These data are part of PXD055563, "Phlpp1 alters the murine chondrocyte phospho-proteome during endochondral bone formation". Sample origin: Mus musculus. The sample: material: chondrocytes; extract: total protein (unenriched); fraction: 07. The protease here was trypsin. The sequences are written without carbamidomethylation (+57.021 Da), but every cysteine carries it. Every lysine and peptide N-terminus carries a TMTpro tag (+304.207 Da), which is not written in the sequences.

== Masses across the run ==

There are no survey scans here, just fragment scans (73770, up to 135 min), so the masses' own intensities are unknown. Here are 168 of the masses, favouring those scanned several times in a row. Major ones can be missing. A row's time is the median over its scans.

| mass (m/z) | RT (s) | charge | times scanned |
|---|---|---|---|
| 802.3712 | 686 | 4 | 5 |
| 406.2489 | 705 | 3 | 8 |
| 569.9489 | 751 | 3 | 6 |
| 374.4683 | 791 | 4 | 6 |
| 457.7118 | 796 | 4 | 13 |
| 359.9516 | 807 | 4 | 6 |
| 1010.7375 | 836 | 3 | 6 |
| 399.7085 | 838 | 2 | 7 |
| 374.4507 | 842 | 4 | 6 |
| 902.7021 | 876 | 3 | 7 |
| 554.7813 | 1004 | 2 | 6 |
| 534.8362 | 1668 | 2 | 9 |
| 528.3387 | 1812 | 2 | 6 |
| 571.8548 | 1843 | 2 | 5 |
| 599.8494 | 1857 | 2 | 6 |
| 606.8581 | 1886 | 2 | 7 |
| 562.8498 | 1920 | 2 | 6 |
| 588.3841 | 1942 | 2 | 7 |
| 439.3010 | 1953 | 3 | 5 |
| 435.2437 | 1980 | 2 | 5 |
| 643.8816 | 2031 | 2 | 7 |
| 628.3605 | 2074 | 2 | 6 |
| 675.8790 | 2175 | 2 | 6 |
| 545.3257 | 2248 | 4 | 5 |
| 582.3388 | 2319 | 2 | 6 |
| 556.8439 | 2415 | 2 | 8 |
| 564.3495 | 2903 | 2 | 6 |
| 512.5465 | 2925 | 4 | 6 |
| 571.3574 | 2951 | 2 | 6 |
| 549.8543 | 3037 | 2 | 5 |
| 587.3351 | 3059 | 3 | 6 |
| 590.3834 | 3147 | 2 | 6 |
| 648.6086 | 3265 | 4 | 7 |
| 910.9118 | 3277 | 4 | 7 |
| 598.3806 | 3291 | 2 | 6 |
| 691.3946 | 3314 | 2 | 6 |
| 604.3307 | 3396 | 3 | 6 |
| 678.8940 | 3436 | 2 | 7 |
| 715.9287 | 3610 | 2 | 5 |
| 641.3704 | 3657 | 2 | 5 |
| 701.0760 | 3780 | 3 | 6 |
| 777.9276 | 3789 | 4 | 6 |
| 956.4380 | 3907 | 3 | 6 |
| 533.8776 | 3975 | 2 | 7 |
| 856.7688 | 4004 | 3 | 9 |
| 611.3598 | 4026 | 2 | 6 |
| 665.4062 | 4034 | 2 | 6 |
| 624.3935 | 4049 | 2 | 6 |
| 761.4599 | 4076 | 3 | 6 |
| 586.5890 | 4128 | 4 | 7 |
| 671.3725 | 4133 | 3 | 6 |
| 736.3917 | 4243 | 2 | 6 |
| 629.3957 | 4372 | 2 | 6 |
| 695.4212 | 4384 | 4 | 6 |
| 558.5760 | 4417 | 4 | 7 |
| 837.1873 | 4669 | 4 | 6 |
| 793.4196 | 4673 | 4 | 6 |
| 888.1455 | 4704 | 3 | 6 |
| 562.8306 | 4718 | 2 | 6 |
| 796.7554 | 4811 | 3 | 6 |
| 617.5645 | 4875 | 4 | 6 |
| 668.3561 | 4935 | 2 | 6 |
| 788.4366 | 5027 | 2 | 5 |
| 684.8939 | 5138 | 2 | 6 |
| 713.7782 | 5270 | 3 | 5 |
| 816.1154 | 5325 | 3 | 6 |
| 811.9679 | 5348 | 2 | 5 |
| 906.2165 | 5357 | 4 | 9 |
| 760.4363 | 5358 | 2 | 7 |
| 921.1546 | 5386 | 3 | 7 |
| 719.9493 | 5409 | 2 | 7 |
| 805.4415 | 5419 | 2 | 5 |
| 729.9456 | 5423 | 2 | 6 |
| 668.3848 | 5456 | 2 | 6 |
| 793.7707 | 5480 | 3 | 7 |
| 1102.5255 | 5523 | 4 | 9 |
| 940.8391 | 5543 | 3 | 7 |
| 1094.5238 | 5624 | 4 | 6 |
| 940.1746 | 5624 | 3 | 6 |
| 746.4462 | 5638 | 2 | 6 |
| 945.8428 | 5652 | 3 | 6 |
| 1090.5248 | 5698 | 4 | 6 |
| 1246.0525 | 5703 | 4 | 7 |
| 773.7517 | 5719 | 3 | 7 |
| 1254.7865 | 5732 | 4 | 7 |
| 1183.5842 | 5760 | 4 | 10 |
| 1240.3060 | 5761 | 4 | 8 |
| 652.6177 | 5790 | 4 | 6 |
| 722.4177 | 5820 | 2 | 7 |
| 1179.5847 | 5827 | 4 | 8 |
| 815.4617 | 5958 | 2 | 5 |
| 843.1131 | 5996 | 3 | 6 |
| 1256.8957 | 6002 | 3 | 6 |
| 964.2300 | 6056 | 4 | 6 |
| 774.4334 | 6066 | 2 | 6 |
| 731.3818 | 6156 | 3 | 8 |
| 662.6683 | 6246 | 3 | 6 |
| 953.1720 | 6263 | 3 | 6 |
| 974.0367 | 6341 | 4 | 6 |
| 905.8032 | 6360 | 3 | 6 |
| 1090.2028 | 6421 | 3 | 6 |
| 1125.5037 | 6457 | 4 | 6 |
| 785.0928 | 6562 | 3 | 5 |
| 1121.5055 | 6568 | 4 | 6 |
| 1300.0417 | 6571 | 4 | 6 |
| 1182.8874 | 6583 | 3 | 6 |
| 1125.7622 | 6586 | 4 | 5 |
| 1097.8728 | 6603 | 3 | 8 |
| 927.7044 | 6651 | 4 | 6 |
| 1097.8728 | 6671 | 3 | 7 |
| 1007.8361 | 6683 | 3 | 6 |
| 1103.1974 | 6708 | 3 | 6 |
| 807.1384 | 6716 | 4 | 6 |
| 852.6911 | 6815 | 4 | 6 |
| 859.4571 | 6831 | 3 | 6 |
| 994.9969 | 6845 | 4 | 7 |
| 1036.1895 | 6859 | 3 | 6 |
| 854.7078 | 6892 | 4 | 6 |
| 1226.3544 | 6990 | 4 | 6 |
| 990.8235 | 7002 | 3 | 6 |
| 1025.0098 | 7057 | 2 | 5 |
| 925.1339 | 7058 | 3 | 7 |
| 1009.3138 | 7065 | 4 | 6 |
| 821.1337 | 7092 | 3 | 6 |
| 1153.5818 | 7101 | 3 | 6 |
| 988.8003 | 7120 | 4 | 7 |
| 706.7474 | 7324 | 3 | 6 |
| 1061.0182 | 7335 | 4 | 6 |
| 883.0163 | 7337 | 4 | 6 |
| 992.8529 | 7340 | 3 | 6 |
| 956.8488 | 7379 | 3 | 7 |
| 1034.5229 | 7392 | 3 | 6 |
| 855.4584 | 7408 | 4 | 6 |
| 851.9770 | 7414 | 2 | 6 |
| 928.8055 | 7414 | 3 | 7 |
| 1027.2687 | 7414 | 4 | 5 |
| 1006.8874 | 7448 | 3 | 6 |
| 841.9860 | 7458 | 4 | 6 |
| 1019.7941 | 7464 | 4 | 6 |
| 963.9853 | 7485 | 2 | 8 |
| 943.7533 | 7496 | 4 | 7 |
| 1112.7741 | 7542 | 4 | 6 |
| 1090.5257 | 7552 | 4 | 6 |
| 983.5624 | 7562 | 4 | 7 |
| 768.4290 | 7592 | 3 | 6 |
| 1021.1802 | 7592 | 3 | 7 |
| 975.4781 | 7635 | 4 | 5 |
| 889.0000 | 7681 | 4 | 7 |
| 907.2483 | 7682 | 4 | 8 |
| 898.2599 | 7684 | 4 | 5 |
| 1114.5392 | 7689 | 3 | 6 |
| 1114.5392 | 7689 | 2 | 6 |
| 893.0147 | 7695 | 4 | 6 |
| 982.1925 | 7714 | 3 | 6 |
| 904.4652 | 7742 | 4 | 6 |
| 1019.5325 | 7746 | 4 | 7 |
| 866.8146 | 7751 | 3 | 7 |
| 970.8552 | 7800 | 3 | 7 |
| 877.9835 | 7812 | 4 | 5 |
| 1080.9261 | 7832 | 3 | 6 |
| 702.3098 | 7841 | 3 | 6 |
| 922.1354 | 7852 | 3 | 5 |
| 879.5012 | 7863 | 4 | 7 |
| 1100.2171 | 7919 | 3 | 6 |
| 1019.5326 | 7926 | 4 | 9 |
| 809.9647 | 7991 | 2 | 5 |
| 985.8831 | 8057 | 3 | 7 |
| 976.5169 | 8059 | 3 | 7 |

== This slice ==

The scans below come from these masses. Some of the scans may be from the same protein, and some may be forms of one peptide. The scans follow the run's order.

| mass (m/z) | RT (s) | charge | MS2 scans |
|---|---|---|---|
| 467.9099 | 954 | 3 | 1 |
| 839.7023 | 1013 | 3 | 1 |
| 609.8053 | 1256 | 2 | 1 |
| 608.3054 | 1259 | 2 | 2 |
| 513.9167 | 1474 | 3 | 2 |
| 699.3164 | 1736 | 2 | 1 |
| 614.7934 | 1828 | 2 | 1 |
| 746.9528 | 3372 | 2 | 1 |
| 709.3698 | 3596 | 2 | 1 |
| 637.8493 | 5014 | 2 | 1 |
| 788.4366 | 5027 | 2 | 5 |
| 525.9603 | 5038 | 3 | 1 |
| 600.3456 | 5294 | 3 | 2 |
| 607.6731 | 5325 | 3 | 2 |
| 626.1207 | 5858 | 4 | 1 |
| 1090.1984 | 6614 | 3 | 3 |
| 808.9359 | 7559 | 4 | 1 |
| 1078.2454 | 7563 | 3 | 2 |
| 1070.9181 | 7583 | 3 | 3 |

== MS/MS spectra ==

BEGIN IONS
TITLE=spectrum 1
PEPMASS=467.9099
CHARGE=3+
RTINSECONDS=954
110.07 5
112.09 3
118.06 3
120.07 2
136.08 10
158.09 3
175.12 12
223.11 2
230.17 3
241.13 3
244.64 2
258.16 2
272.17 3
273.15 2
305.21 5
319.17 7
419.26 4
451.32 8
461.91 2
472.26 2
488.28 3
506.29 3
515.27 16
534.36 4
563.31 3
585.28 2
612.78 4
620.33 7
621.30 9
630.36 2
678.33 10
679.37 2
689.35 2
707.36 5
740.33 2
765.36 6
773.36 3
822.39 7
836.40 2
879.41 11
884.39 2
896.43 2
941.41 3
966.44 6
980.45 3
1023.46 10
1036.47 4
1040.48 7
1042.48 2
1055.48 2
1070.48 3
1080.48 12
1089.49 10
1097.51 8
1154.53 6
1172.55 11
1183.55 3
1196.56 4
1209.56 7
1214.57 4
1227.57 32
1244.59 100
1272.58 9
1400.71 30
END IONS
Peak annotations: 112.09: Imm-R-NH3, 136.08: Imm-Y, 158.09: y1-NH3, 175.12: y1, 305.21: tag ion, 319.17: y3, 419.26: b2, 461.91: precursor-H2O+++, 488.28: b3-H2O, 506.29: b3, 515.27: y5-NH3, 563.31: b4, 620.33: b5, 678.33: y6-NH3, 679.37: a6, 689.35: b6-H2O, 707.36: b6, 765.36: y7-NH3, 822.39: y8-NH3, 879.41: y9-NH3, 896.43: y9, 966.44: y10-NH3, 1023.46: y11-NH3, 1040.48: y11
Leading candidate: GGSGGSYGRGSR
Match confidence: firm, 99%

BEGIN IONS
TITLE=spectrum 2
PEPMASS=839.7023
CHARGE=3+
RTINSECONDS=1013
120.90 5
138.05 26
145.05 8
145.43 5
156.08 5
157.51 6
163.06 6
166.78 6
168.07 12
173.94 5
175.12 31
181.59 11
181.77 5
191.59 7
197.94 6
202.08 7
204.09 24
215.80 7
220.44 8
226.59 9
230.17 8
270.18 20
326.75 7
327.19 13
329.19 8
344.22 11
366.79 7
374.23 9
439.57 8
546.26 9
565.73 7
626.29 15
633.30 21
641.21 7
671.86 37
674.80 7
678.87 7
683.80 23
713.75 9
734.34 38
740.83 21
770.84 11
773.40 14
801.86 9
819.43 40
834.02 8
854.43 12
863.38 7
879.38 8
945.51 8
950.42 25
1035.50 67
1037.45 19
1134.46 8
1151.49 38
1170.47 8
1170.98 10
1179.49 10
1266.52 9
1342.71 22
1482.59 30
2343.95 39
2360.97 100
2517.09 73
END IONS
Peak annotations: 175.12: y1, 546.26: y4, 626.29: b8++, 633.30: y5, 674.80: b9-H2O++, 683.80: b9++, 734.34: y6, 740.83: b10++, 819.43: b4, 834.02: precursor-NH3+++, 863.38: y7, 950.42: y8, 1035.50: b6, 1037.45: y9, 1134.46: y10-NH3, 1151.49: y10, 1266.52: y11, 1482.59: y13, 2517.09: precursor
Leading candidate: RENDTDSEDNSSETSNQER
Match confidence: firm, 99%

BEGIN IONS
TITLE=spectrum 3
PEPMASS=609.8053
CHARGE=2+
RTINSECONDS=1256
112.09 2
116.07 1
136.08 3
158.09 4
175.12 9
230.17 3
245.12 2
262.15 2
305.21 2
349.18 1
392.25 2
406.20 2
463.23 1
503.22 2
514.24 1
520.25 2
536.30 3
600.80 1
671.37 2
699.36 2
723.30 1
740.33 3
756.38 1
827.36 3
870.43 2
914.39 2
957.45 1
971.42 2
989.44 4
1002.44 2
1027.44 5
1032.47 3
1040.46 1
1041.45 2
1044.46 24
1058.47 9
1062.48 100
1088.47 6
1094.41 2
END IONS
Peak annotations: 112.09: Imm-R-NH3, 136.08: Imm-Y, 158.09: y1-NH3, 175.12: y1, 245.12: y2-NH3, 262.15: y2, 305.21: tag ion, 349.18: y3, 392.25: b1, 406.20: y4, 463.23: y5, 503.22: y6-NH3, 520.25: y6, 536.30: b3, 600.80: precursor-H2O++, 671.37: a4, 699.36: b4, 723.30: y8-NH3, 740.33: y8, 756.38: b5, 827.36: y9, 870.43: b7, 957.45: b8
Leading candidate: SSGYGGGSSR
Match confidence: firm, 99%

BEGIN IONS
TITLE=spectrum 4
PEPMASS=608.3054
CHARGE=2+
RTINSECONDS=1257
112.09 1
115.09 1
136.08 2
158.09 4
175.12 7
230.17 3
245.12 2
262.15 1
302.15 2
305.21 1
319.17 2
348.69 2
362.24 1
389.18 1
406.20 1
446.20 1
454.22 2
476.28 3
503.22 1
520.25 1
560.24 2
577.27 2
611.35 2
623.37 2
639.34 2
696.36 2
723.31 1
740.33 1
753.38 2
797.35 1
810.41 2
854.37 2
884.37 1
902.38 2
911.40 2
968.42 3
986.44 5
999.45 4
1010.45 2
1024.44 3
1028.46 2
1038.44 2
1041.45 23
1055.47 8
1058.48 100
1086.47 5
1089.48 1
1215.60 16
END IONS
Peak annotations: 112.09: Imm-R-NH3, 136.08: Imm-Y, 158.09: y1-NH3, 175.12: y1, 245.12: y2-NH3, 262.15: y2, 302.15: y3-NH3, 305.21: tag ion, 319.17: y3, 362.24: b1, 389.18: y4-NH3, 406.20: y4, 446.20: y5-NH3, 476.28: b3, 503.22: y6-NH3, 520.25: y6, 560.24: y7-NH3, 577.27: y7, 611.35: a4, 639.34: b4, 696.36: b5, 723.31: y8-NH3, 740.33: y8, 753.38: b6, 797.35: y9, 810.41: b7, 854.37: y10, 1215.60: precursor
Leading candidate: GGGYGGGSGSR
Match confidence: firm, 99%

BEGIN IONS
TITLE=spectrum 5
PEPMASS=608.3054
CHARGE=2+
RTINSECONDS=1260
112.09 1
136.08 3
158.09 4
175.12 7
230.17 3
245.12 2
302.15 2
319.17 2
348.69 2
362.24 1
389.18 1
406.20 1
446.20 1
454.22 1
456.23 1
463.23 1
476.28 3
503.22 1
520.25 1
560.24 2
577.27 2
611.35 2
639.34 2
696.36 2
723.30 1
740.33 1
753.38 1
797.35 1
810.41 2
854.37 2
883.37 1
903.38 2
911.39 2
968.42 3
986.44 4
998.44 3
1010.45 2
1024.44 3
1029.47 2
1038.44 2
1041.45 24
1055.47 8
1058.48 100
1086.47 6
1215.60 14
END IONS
The same precursor as scan 4 and at about the same time. The peaks in common include scan 4's y1, y3, y4, y6, y7, y8, y9 and y10.
Peak annotations: 112.09: Imm-R-NH3, 136.08: Imm-Y, 158.09: y1-NH3, 175.12: y1, 245.12: y2-NH3, 302.15: y3-NH3, 319.17: y3, 362.24: b1, 389.18: y4-NH3, 406.20: y4, 446.20: y5-NH3, 463.23: y5, 476.28: b3, 503.22: y6-NH3, 520.25: y6, 560.24: y7-NH3, 577.27: y7, 611.35: a4, 639.34: b4, 696.36: b5, 723.30: y8-NH3, 740.33: y8, 753.38: b6, 797.35: y9, 810.41: b7, 854.37: y10, 1215.60: precursor
Leading candidate: GGGYGGGSGSR
Match confidence: firm, 99%

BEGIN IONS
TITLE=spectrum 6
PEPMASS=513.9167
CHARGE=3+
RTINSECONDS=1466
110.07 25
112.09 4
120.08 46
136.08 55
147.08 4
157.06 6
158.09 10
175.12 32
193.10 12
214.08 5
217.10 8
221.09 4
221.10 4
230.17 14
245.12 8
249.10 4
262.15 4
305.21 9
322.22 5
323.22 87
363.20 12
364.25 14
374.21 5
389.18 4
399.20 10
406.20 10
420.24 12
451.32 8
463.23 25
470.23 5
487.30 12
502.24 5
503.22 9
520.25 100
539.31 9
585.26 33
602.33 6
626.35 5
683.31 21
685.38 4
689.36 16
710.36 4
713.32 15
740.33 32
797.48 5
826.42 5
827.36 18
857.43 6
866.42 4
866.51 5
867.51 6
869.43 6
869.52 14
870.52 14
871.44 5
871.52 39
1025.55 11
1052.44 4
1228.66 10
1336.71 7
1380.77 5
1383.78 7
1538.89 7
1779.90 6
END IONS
Compared with scan 3, the neutral mass is about 321.13 Da heavier. Recurring here: that scan's y1, y2, y4, y5, y6, y8 and y9. Shifted by that mass: scan 3's b3 to 857.43 (b6 here).
Peak annotations: 112.09: Imm-R-NH3, 120.08: Imm-F, 136.08: Imm-Y, 158.09: y1-NH3, 175.12: y1, 193.10: internal-GY-CO, 221.09: internal-GY, 245.12: y2-NH3, 262.15: y2, 305.21: tag ion, 389.18: y4-NH3, 406.20: y4, 463.23: y5, 502.24: y6-H2O, 503.22: y6-NH3, 520.25: y6, 539.31: b2, 626.35: b3, 683.31: y7, 740.33: y8, 827.36: y9, 857.43: b6
Leading candidate: FSSSSGYGGGSSR
Match confidence: firm, 99%

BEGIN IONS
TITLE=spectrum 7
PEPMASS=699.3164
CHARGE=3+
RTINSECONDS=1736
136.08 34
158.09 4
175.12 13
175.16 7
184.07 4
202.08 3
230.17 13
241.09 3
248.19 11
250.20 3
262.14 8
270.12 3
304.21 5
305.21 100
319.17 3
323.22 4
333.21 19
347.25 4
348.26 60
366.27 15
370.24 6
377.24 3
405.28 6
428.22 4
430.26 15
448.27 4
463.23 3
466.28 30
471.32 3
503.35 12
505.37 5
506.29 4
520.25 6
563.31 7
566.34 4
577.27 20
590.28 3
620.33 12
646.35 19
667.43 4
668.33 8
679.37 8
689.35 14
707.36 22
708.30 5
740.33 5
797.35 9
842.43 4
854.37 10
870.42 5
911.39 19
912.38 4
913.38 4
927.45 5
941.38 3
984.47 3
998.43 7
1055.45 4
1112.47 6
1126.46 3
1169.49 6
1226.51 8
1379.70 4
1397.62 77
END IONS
Against scan 4, this peptide measures about 880.33 Da heavier. Shared peaks include scan 4's y1, y3, y6, y7, y8, y9 and y10.
Peak annotations: 136.08: Imm-Y, 158.09: y1-NH3, 175.12: y1, 184.07: internal-GSG-H2O, 202.08: internal-GSG, 305.21: tag ion, 319.17: y3, 463.23: y5, 506.29: b3, 520.25: y6, 563.31: b4, 577.27: y7, 620.33: b5, 679.37: a6, 689.35: b6-H2O, 707.36: b6, 740.33: y8, 797.35: y9, 842.43: a7, 854.37: y10, 870.42: b7, 911.39: y11, 927.45: b8, 984.47: b9, 998.43: y12, 1055.45: y13, 1112.47: y14, 1169.49: y15, 1226.51: y16
Leading candidate: GGSGGSYGGGGSGGGYGGGSGSR
Match confidence: firm, 99%

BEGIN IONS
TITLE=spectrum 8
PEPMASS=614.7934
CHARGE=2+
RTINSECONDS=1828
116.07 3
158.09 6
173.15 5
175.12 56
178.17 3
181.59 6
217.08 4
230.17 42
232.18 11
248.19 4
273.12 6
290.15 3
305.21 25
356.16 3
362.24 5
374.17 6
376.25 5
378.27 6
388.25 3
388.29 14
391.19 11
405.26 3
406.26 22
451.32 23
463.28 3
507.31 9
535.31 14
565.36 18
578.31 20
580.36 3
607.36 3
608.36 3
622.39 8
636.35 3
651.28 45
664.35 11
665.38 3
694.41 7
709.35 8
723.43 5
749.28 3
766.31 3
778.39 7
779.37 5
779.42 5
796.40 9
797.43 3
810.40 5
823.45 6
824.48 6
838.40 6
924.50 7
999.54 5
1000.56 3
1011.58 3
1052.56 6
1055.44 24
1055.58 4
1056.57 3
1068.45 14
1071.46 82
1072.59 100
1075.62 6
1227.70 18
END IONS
Peak annotations: 158.09: y1-NH3, 175.12: y1, 273.12: y2-NH3, 290.15: y2, 305.21: tag ion, 374.17: y3-NH3, 376.25: b1, 391.19: y3, 463.28: b2, 578.31: b3, 651.28: y5, 709.35: b4, 749.28: y6-NH3, 766.31: y6, 810.40: a5, 838.40: b5
Leading candidate: ASDMETDR
Match confidence: firm, 99%

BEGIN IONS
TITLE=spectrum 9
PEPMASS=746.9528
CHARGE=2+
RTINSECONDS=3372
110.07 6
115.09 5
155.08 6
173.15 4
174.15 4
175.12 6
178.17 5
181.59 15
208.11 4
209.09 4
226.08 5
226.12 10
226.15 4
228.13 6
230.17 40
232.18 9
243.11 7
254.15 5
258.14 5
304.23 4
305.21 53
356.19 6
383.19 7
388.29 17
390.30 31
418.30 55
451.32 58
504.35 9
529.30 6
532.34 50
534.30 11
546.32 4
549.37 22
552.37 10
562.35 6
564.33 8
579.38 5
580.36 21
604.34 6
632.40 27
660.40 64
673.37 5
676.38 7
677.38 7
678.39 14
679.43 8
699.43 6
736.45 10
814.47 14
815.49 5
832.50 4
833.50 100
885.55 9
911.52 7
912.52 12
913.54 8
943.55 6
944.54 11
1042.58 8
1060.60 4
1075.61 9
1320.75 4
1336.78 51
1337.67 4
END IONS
Peak annotations: 155.08: internal-PG, 226.12: internal-QP, 243.11: internal-NQ, 254.15: internal-PGV, 305.21: tag ion, 383.19: internal-PGVE, 390.30: a1, 418.30: b1, 451.32: y1, 504.35: a2, 529.30: y7-H2O++, 532.34: b2, 562.35: y2-H2O, 580.36: y2, 632.40: a3, 660.40: b3, 679.43: y3, 736.45: y4, 814.47: b5, 815.49: y5-H2O, 833.50: y5, 885.55: a6, 913.54: b6, 943.55: y6-H2O, 944.54: y6-NH3, 1042.58: b7, 1075.61: y7
Leading candidate: LNQPGVEK
Match confidence: firm, 99%

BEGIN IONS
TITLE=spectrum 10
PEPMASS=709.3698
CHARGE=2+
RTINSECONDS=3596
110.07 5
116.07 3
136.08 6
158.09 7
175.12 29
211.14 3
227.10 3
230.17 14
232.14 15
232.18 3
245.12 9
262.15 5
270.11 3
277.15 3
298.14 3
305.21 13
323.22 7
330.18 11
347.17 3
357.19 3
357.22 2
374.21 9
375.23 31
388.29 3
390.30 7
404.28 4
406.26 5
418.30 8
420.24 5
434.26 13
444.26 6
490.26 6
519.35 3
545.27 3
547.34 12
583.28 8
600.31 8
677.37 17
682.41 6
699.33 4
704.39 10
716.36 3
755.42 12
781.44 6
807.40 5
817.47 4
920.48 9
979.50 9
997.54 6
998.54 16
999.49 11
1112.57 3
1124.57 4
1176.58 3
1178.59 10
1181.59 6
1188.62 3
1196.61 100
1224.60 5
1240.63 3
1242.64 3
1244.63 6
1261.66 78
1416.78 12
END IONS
Peak annotations: 136.08: Imm-Y, 158.09: y1-NH3, 175.12: y1, 245.12: y2-NH3, 262.15: y2, 305.21: tag ion, 357.22: y3-H2O, 375.23: y3, 406.26: a1, 434.26: b1, 490.26: y4, 519.35: a2, 547.34: b2, 677.37: precursor-CH4SO++, 682.41: a3, 781.44: b4, 807.40: y7-CH4SO, 920.48: y8-CH4SO, 979.50: b6-CH4SO
Leading candidate: ELYAM[+15.9949]DISR
Match confidence: firm, 99%

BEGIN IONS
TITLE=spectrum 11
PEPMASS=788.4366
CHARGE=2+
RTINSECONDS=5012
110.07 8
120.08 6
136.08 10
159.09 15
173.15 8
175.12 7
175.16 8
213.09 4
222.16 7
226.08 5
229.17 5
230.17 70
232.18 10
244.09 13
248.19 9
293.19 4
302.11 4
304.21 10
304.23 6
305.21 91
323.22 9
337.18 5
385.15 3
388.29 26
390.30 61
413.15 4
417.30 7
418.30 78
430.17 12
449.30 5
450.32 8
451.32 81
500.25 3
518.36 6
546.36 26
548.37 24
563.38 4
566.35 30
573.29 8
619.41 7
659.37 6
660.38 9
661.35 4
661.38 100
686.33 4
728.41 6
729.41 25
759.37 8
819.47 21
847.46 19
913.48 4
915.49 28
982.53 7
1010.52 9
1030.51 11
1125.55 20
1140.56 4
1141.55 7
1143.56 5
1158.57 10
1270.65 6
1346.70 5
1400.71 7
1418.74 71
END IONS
Peak annotations: 136.08: Imm-Y, 159.09: Imm-W, 244.09: internal-QD, 302.11: internal-DW, 305.21: tag ion, 390.30: a1, 418.30: b1, 430.17: internal-QDW, 451.32: y1, 518.36: a2, 546.36: b2, 566.35: y2, 661.38: b3, 729.41: y3, 819.47: a4, 847.46: b4, 915.49: y4, 982.53: a5, 1010.52: b5, 1030.51: y5, 1125.55: b6, 1140.56: y6-H2O, 1141.55: y6-NH3, 1158.57: y6
Leading candidate: IQDWYDK
Match confidence: firm, 99%

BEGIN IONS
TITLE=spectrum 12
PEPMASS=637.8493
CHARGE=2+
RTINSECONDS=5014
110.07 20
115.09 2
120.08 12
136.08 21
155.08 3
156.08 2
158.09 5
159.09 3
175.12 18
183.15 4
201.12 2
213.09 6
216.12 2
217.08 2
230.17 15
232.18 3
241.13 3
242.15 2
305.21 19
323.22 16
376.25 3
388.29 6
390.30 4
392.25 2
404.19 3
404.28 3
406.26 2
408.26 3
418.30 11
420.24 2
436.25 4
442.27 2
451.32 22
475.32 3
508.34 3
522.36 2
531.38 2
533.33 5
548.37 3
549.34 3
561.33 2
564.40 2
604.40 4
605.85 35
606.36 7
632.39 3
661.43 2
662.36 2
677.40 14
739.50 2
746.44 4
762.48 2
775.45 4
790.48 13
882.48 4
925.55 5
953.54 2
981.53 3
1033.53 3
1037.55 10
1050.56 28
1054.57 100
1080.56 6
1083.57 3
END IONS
Peak annotations: 136.08: Imm-Y, 158.09: y1-NH3, 175.12: y1, 305.21: tag ion, 408.26: a1, 436.25: b1, 549.34: b2, 605.85: precursor-CH4SO++, 606.36: b3, 662.36: y6-CH4SO, 677.40: b4, 762.48: a5, 775.45: y7-CH4SO, 790.48: b5, 925.55: a6, 953.54: b6
Leading candidate: MLGALYM[+15.9949]R
Match confidence: firm, 99%

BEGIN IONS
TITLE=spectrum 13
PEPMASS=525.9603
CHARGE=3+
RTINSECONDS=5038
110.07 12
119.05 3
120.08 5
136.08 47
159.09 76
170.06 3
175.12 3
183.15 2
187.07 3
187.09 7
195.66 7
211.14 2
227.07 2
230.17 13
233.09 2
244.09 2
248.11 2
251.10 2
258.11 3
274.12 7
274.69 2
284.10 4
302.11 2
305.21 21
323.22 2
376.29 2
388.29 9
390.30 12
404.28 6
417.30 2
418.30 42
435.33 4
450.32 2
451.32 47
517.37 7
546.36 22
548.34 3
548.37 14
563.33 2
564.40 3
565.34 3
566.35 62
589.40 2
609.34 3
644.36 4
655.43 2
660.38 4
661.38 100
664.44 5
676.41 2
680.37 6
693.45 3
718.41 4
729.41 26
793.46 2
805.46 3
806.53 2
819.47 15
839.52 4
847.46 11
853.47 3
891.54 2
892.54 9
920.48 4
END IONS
Same neutral mass as scan 11, in a different charge state and at about the same time. Recurring here: scan 11's b1, b2, b3, b4, y1, y2 and y3.
Peak annotations: 136.08: Imm-Y, 159.09: Imm-W, 244.09: internal-QD, 274.12: internal-DW-CO, 302.11: internal-DW, 305.21: tag ion, 390.30: a1, 418.30: b1, 451.32: y1, 546.36: b2, 548.34: y2-H2O, 566.35: y2, 644.36: b3-NH3, 661.38: b3, 729.41: y3, 819.47: a4, 847.46: b4
Leading candidate: IQDWYDK
Match confidence: firm, 99%

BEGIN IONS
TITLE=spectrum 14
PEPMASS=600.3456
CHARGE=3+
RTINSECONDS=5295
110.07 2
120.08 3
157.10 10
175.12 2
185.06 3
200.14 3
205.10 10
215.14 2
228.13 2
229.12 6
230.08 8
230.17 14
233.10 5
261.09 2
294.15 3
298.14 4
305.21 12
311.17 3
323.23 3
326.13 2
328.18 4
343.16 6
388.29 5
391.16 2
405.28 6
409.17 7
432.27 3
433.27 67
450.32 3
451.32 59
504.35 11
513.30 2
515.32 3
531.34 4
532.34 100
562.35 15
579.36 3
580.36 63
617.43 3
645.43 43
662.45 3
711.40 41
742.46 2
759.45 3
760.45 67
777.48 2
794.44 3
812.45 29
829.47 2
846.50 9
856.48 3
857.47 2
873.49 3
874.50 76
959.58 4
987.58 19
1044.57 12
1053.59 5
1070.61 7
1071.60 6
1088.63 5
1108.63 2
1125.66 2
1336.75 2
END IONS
Peak annotations: 200.14: internal-NL-CO, 205.10: internal-TM-CO, 215.14: internal-LT, 228.13: internal-NL, 229.12: internal-LD, 230.08: internal-DN, 233.10: internal-TM, 261.09: internal-ME, 305.21: tag ion, 328.18: internal-VLD, 343.16: internal-LDN, 405.28: a1, 433.27: b1, 451.32: y1, 504.35: a2, 515.32: b2-NH3, 532.34: b2, 562.35: y2-H2O, 580.36: y2, 617.43: a3, 645.43: b3, 711.40: y3, 760.45: b4, 794.44: y4-H2O, 812.45: y4, 846.50: a5, 856.48: b5-H2O, 857.47: b5-NH3, 874.50: b5, 959.58: a6, 987.58: b6, 1070.61: b7-H2O, 1071.60: b7-NH3, 1088.63: b7
Leading candidate: QVLDNLTMEK
Match confidence: firm, 99%

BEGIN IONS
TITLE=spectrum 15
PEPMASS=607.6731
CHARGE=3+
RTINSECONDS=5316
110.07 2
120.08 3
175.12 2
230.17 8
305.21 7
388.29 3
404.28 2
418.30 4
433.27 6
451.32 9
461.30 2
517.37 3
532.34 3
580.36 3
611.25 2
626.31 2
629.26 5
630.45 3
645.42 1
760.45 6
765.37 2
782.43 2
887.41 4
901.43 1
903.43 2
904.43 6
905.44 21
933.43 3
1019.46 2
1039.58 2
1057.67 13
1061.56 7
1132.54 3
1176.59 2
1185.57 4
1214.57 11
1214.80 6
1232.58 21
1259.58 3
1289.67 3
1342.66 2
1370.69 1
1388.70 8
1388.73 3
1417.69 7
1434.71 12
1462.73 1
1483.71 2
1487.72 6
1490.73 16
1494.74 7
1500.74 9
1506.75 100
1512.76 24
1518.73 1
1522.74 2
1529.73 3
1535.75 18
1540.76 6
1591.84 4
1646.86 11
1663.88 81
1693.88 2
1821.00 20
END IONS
Peak annotations: 305.21: tag ion, 433.27: b1, 451.32: y1, 532.34: b2, 580.36: y2, 645.42: b3, 782.43: b4, 1039.58: y6, 1176.59: y7, 1289.67: y8, 1370.69: b9, 1388.73: y9, 1821.00: precursor
Leading candidate: QVLDNLTMEK plus a sodium ion in place of a proton (+21.982 Da), site not determined
Match confidence: tentative, 40%

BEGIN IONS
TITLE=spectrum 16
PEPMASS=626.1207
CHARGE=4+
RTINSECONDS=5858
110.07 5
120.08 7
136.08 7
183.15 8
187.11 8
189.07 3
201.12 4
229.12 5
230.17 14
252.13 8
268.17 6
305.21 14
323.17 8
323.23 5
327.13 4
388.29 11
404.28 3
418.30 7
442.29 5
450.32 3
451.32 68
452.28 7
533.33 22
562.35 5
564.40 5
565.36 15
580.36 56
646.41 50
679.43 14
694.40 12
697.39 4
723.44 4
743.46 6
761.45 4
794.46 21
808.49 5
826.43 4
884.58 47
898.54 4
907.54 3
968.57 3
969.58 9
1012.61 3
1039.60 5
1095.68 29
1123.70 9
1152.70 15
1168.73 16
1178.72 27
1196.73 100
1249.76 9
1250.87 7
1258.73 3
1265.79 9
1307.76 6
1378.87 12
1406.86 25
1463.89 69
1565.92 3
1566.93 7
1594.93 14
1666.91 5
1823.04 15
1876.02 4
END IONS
Peak annotations: 120.08: Imm-F, 189.07: internal-GM, 201.12: internal-LD-CO, 229.12: internal-LD, 268.17: internal-PIG, 305.21: tag ion, 451.32: y1, 452.28: b1, 562.35: y2-H2O, 580.36: y2, 679.43: y3, 723.44: b8-H2O++, 794.46: y4, 884.58: b2, 907.54: y5, 1095.68: b4, 1168.73: a5, 1178.72: b5-H2O, 1196.73: b5, 1378.87: a7, 1406.86: b7, 1463.89: b8, 1566.93: a9, 1594.93: b9, 1823.04: b11
Leading candidate: FKPNTPIGMLDVEK
Match confidence: firm, 99%
Probable second peptide in the scan: IDIPPGAVLENK, 3+, precursor 625.38. Ions: 533.33: b2, 565.36: y2, 646.41: b3, 694.40: y3, 743.46: b4, 968.57: b7

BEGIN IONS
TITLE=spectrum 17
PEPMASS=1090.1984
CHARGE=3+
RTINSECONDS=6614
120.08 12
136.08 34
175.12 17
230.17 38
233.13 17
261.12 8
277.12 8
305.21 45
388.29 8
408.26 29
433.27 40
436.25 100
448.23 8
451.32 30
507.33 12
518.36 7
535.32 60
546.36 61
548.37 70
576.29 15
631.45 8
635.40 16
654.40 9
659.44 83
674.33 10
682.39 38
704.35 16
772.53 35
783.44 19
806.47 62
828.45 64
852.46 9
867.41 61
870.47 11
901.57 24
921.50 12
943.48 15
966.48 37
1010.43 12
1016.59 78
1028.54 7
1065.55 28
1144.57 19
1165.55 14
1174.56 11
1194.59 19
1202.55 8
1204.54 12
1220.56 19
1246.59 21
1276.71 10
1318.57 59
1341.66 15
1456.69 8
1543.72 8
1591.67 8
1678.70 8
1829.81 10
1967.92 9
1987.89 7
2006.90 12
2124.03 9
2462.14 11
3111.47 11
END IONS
Peak annotations: 120.08: Imm-F, 136.08: Imm-Y, 175.12: y1, 233.13: internal-PY-CO, 261.12: internal-PY, 277.12: internal-FE, 305.21: tag ion, 433.27: b1, 448.23: y3, 518.36: a2, 546.36: b2, 576.29: y4, 631.45: a3, 659.44: b3, 704.35: y5, 772.53: b4, 867.41: y6, 901.57: b5, 966.48: y7, 1016.59: b6, 1065.55: y8, 1194.59: y9, 1276.71: b8, 1341.66: y10, 1456.69: y11, 1543.72: y12, 1829.81: y15
Leading candidate: QLIIEDPYYGNDSDFEVVYQQCLR
Match confidence: firm, 99%

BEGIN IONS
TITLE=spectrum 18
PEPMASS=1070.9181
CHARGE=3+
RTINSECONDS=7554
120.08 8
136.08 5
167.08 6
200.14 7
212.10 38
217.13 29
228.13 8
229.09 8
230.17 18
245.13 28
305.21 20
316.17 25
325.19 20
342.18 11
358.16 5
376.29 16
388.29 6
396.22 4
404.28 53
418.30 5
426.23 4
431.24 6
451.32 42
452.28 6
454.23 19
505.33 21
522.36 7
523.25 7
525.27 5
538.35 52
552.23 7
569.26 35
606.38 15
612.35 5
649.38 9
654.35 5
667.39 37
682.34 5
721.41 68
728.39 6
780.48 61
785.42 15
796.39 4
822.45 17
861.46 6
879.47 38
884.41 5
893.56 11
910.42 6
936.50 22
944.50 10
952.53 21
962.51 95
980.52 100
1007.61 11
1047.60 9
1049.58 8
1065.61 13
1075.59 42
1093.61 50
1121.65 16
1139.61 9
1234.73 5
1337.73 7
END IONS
Peak annotations: 120.08: Imm-F, 200.14: internal-NL-CO, 212.10: internal-PN, 217.13: internal-PF-CO, 228.13: internal-NL, 229.09: internal-NN, 245.13: internal-PF, 305.21: tag ion, 316.17: internal-PFA, 325.19: internal-PNL, 342.18: internal-INN, 358.16: internal-LED, 376.29: a1, 396.22: internal-APNL, 404.28: b1, 451.32: y1, 454.23: internal-PNLE, 505.33: b2, 538.35: y2, 569.26: internal-PNLED, 606.38: b3, 649.38: y3-H2O, 667.39: y3, 682.34: internal-PNLEDI, 721.41: b4, 780.48: y4, 822.45: b5, 861.46: b6-H2O, 879.47: b6, 893.56: y5, 936.50: y23+++, 952.53: a7, 962.51: b7-H2O, 980.52: b7, 1007.61: y6, 1065.61: a8, 1075.59: b8-H2O, 1093.61: b8, 1121.65: y7, 1234.73: y8, 1337.73: b10
Leading candidate: VTTDTGTIPFAPNLEDINNILESK
Match confidence: firm, 99%

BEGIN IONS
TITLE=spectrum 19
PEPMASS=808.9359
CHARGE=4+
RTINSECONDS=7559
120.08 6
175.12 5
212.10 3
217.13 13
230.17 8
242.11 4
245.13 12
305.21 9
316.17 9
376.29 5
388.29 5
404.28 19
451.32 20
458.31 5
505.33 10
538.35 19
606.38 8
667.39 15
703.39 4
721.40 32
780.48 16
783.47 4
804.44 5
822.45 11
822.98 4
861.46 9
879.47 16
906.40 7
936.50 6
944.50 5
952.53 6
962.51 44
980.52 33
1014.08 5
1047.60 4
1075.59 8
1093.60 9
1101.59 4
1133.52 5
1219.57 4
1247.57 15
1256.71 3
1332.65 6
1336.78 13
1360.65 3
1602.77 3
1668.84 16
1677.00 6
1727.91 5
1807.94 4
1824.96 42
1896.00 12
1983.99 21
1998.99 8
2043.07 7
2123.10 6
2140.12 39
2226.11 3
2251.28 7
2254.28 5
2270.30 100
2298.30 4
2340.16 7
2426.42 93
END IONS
Relative to scan 18, this peptide measures about 21.98 Da heavier. Recurring here: that scan's b5, b6, b7, b8, y1, y2, y3 and y4.
Peak annotations: 120.08: Imm-F, 212.10: internal-PN, 217.13: internal-PF-CO, 245.13: internal-PF, 305.21: tag ion, 316.17: internal-PFA, 376.29: a1, 404.28: b1, 451.32: y1, 505.33: b2, 538.35: y2, 606.38: b3, 667.39: y3, 703.39: b4-H2O, 721.40: b4, 780.48: y4, 822.45: b5, 861.46: b6-H2O, 879.47: b6, 952.53: a7, 962.51: b7-H2O, 980.52: b7, 1075.59: b8-H2O, 1093.60: b8, 1727.91: y12, 1807.94: y13-NH3, 1824.96: y13, 1896.00: y14, 1998.99: b16, 2043.07: y15, 2123.10: y16-NH3, 2140.12: y16, 2226.11: b18, 2340.16: b19
Leading candidate: VTTDTGTIPFAPNLEDINNILESK with a sodium ion in place of a proton (+21.982 Da) (unlocalised)
Match confidence: good, 90%

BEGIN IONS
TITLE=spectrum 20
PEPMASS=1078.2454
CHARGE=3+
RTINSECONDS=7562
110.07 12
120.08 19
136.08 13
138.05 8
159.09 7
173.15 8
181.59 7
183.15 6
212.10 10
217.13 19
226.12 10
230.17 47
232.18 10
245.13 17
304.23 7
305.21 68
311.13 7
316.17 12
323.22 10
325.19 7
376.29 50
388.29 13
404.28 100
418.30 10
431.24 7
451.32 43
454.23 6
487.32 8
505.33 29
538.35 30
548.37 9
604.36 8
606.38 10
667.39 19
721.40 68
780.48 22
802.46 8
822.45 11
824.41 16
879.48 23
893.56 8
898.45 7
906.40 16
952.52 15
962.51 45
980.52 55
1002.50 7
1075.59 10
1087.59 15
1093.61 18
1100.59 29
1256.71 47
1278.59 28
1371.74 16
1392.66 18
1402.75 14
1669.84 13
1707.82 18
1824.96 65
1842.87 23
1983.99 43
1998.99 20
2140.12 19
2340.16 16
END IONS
The same neutral mass as scan 19, at another charge and at about the same time. The peaks in common include scan 19's b16, b19, y1, y2, y3, y4, y13 and y16.
Peak annotations: 120.08: Imm-F, 212.10: internal-PN, 217.13: internal-PF-CO, 245.13: internal-PF, 305.21: tag ion, 316.17: internal-PFA, 325.19: internal-PNL, 376.29: a1, 404.28: b1, 451.32: y1, 454.23: internal-PNLE, 487.32: b2-H2O, 505.33: b2, 538.35: y2, 606.38: b3, 667.39: y3, 721.40: b4, 780.48: y4, 822.45: b5, 879.48: b6, 893.56: y5, 952.52: a7, 962.51: b7-H2O, 980.52: b7, 1075.59: b8-H2O, 1093.61: b8, 1371.74: y9, 1824.96: y13, 1998.99: b16, 2140.12: y16, 2340.16: b19
Leading candidate: VTTDTGTIPFAPNLEDINNILESK with a sodium ion in place of a proton (+21.982 Da); the site is not settled
Match confidence: good, 90%

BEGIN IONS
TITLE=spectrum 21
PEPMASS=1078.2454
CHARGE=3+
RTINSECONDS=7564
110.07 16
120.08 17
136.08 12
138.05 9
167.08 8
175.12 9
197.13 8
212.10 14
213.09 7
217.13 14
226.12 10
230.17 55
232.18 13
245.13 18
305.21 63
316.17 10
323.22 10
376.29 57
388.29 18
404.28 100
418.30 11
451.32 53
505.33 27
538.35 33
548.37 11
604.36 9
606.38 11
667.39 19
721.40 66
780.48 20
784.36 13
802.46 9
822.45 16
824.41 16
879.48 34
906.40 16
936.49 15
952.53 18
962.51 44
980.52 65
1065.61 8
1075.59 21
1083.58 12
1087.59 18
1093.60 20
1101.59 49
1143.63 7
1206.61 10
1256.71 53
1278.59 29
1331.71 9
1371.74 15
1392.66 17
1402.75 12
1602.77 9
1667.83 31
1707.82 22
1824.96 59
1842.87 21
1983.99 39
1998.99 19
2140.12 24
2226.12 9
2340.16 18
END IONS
Same precursor as scan 20 and at about the same time. Recurring here: scan 20's b19, y1, y2, y3, y4, y9, y13 and y16.
Peak annotations: 120.08: Imm-F, 212.10: internal-PN, 217.13: internal-PF-CO, 245.13: internal-PF, 305.21: tag ion, 316.17: internal-PFA, 376.29: a1, 404.28: b1, 451.32: y1, 505.33: b2, 538.35: y2, 606.38: b3, 667.39: y3, 721.40: b4, 780.48: y4, 822.45: b5, 879.48: b6, 952.53: a7, 962.51: b7-H2O, 980.52: b7, 1065.61: a8, 1075.59: b8-H2O, 1093.60: b8, 1371.74: y9, 1824.96: y13, 1998.99: b16, 2140.12: y16, 2226.12: b18, 2340.16: b19
Leading candidate: VTTDTGTIPFAPNLEDINNILESK, carrying a sodium ion in place of a proton (+21.982 Da) at an undetermined site
Match confidence: good, 90%

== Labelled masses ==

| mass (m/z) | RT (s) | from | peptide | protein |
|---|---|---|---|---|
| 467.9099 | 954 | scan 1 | GGSGGSYGRGSR | KRT9 of Homo sapiens (or a close relative), a contaminant |
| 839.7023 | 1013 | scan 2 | RENDTDSEDNSSETSNQER | Cul4b |
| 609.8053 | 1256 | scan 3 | SSGYGGGSSR | KRT9 of Homo sapiens (or a close relative), a contaminant |
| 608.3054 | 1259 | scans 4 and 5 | GGGYGGGSGSR | KRT9 of Homo sapiens (or a close relative), a contaminant |
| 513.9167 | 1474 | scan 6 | FSSSSGYGGGSSR | KRT9 of Homo sapiens (or a close relative), a contaminant |
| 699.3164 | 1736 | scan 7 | GGSGGSYGGGGSGGGYGGGSGSR | KRT9 of Homo sapiens (or a close relative), a contaminant |
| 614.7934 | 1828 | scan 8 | ASDMETDR | Cobll1 |
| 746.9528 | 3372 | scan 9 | LNQPGVEK | Cobll1 |
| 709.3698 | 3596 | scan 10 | ELYAM[+15.9949]DISR | Cobll1 |
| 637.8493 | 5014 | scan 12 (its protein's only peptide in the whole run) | MLGALYM[+15.9949]R | Prpf38a (rests on one peptide) |
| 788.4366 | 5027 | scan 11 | IQDWYDK | KRT9 of Homo sapiens (or a close relative), a contaminant |
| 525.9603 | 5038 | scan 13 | IQDWYDK | KRT9 of Homo sapiens (or a close relative), a contaminant |
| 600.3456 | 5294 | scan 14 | QVLDNLTMEK | KRT9 of Homo sapiens (or a close relative), a contaminant |
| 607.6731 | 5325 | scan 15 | QVLDNLTMEK with a sodium ion in place of a proton (+21.982 Da); the site is not settled (only a guess) | KRT9 of Homo sapiens (or a close relative), a contaminant, if the peptide is right |
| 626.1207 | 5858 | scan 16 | FKPNTPIGMLDVEK | Cobll1 |
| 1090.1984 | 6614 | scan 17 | QLIIEDPYYGNDSDFEVVYQQCLR | Acp1 |
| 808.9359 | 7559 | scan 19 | VTTDTGTIPFAPNLEDINNILESK plus a sodium ion in place of a proton (+21.982 Da), site not determined | Cobll1 |
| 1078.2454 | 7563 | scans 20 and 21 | VTTDTGTIPFAPNLEDINNILESK, carrying a sodium ion in place of a proton (+21.982 Da) at an undetermined site | Cobll1 |
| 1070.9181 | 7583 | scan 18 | VTTDTGTIPFAPNLEDINNILESK | Cobll1 |

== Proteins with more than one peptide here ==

- Scans 1, 3, 4, 5, 6, 7, 11, 13 and 14: 7 peptides of Keratin, type I cytoskeletal 9 (KRT9, P35527, Homo sapiens), a common contaminant. These scans cover residues 47-59, 185-191, 262-271 and 479-513 of its 623 residues. Scan 15 may belong here too.
- Scans 8, 9, 10, 16, 18, 19, 20 and 21: 5 peptides of Cordon-bleu protein-like 1 (Cobll1, Q3UMF0). These scans cover residues 156-169, 256-264, 636-643, 673-680 and 911-934 of its 1273 residues.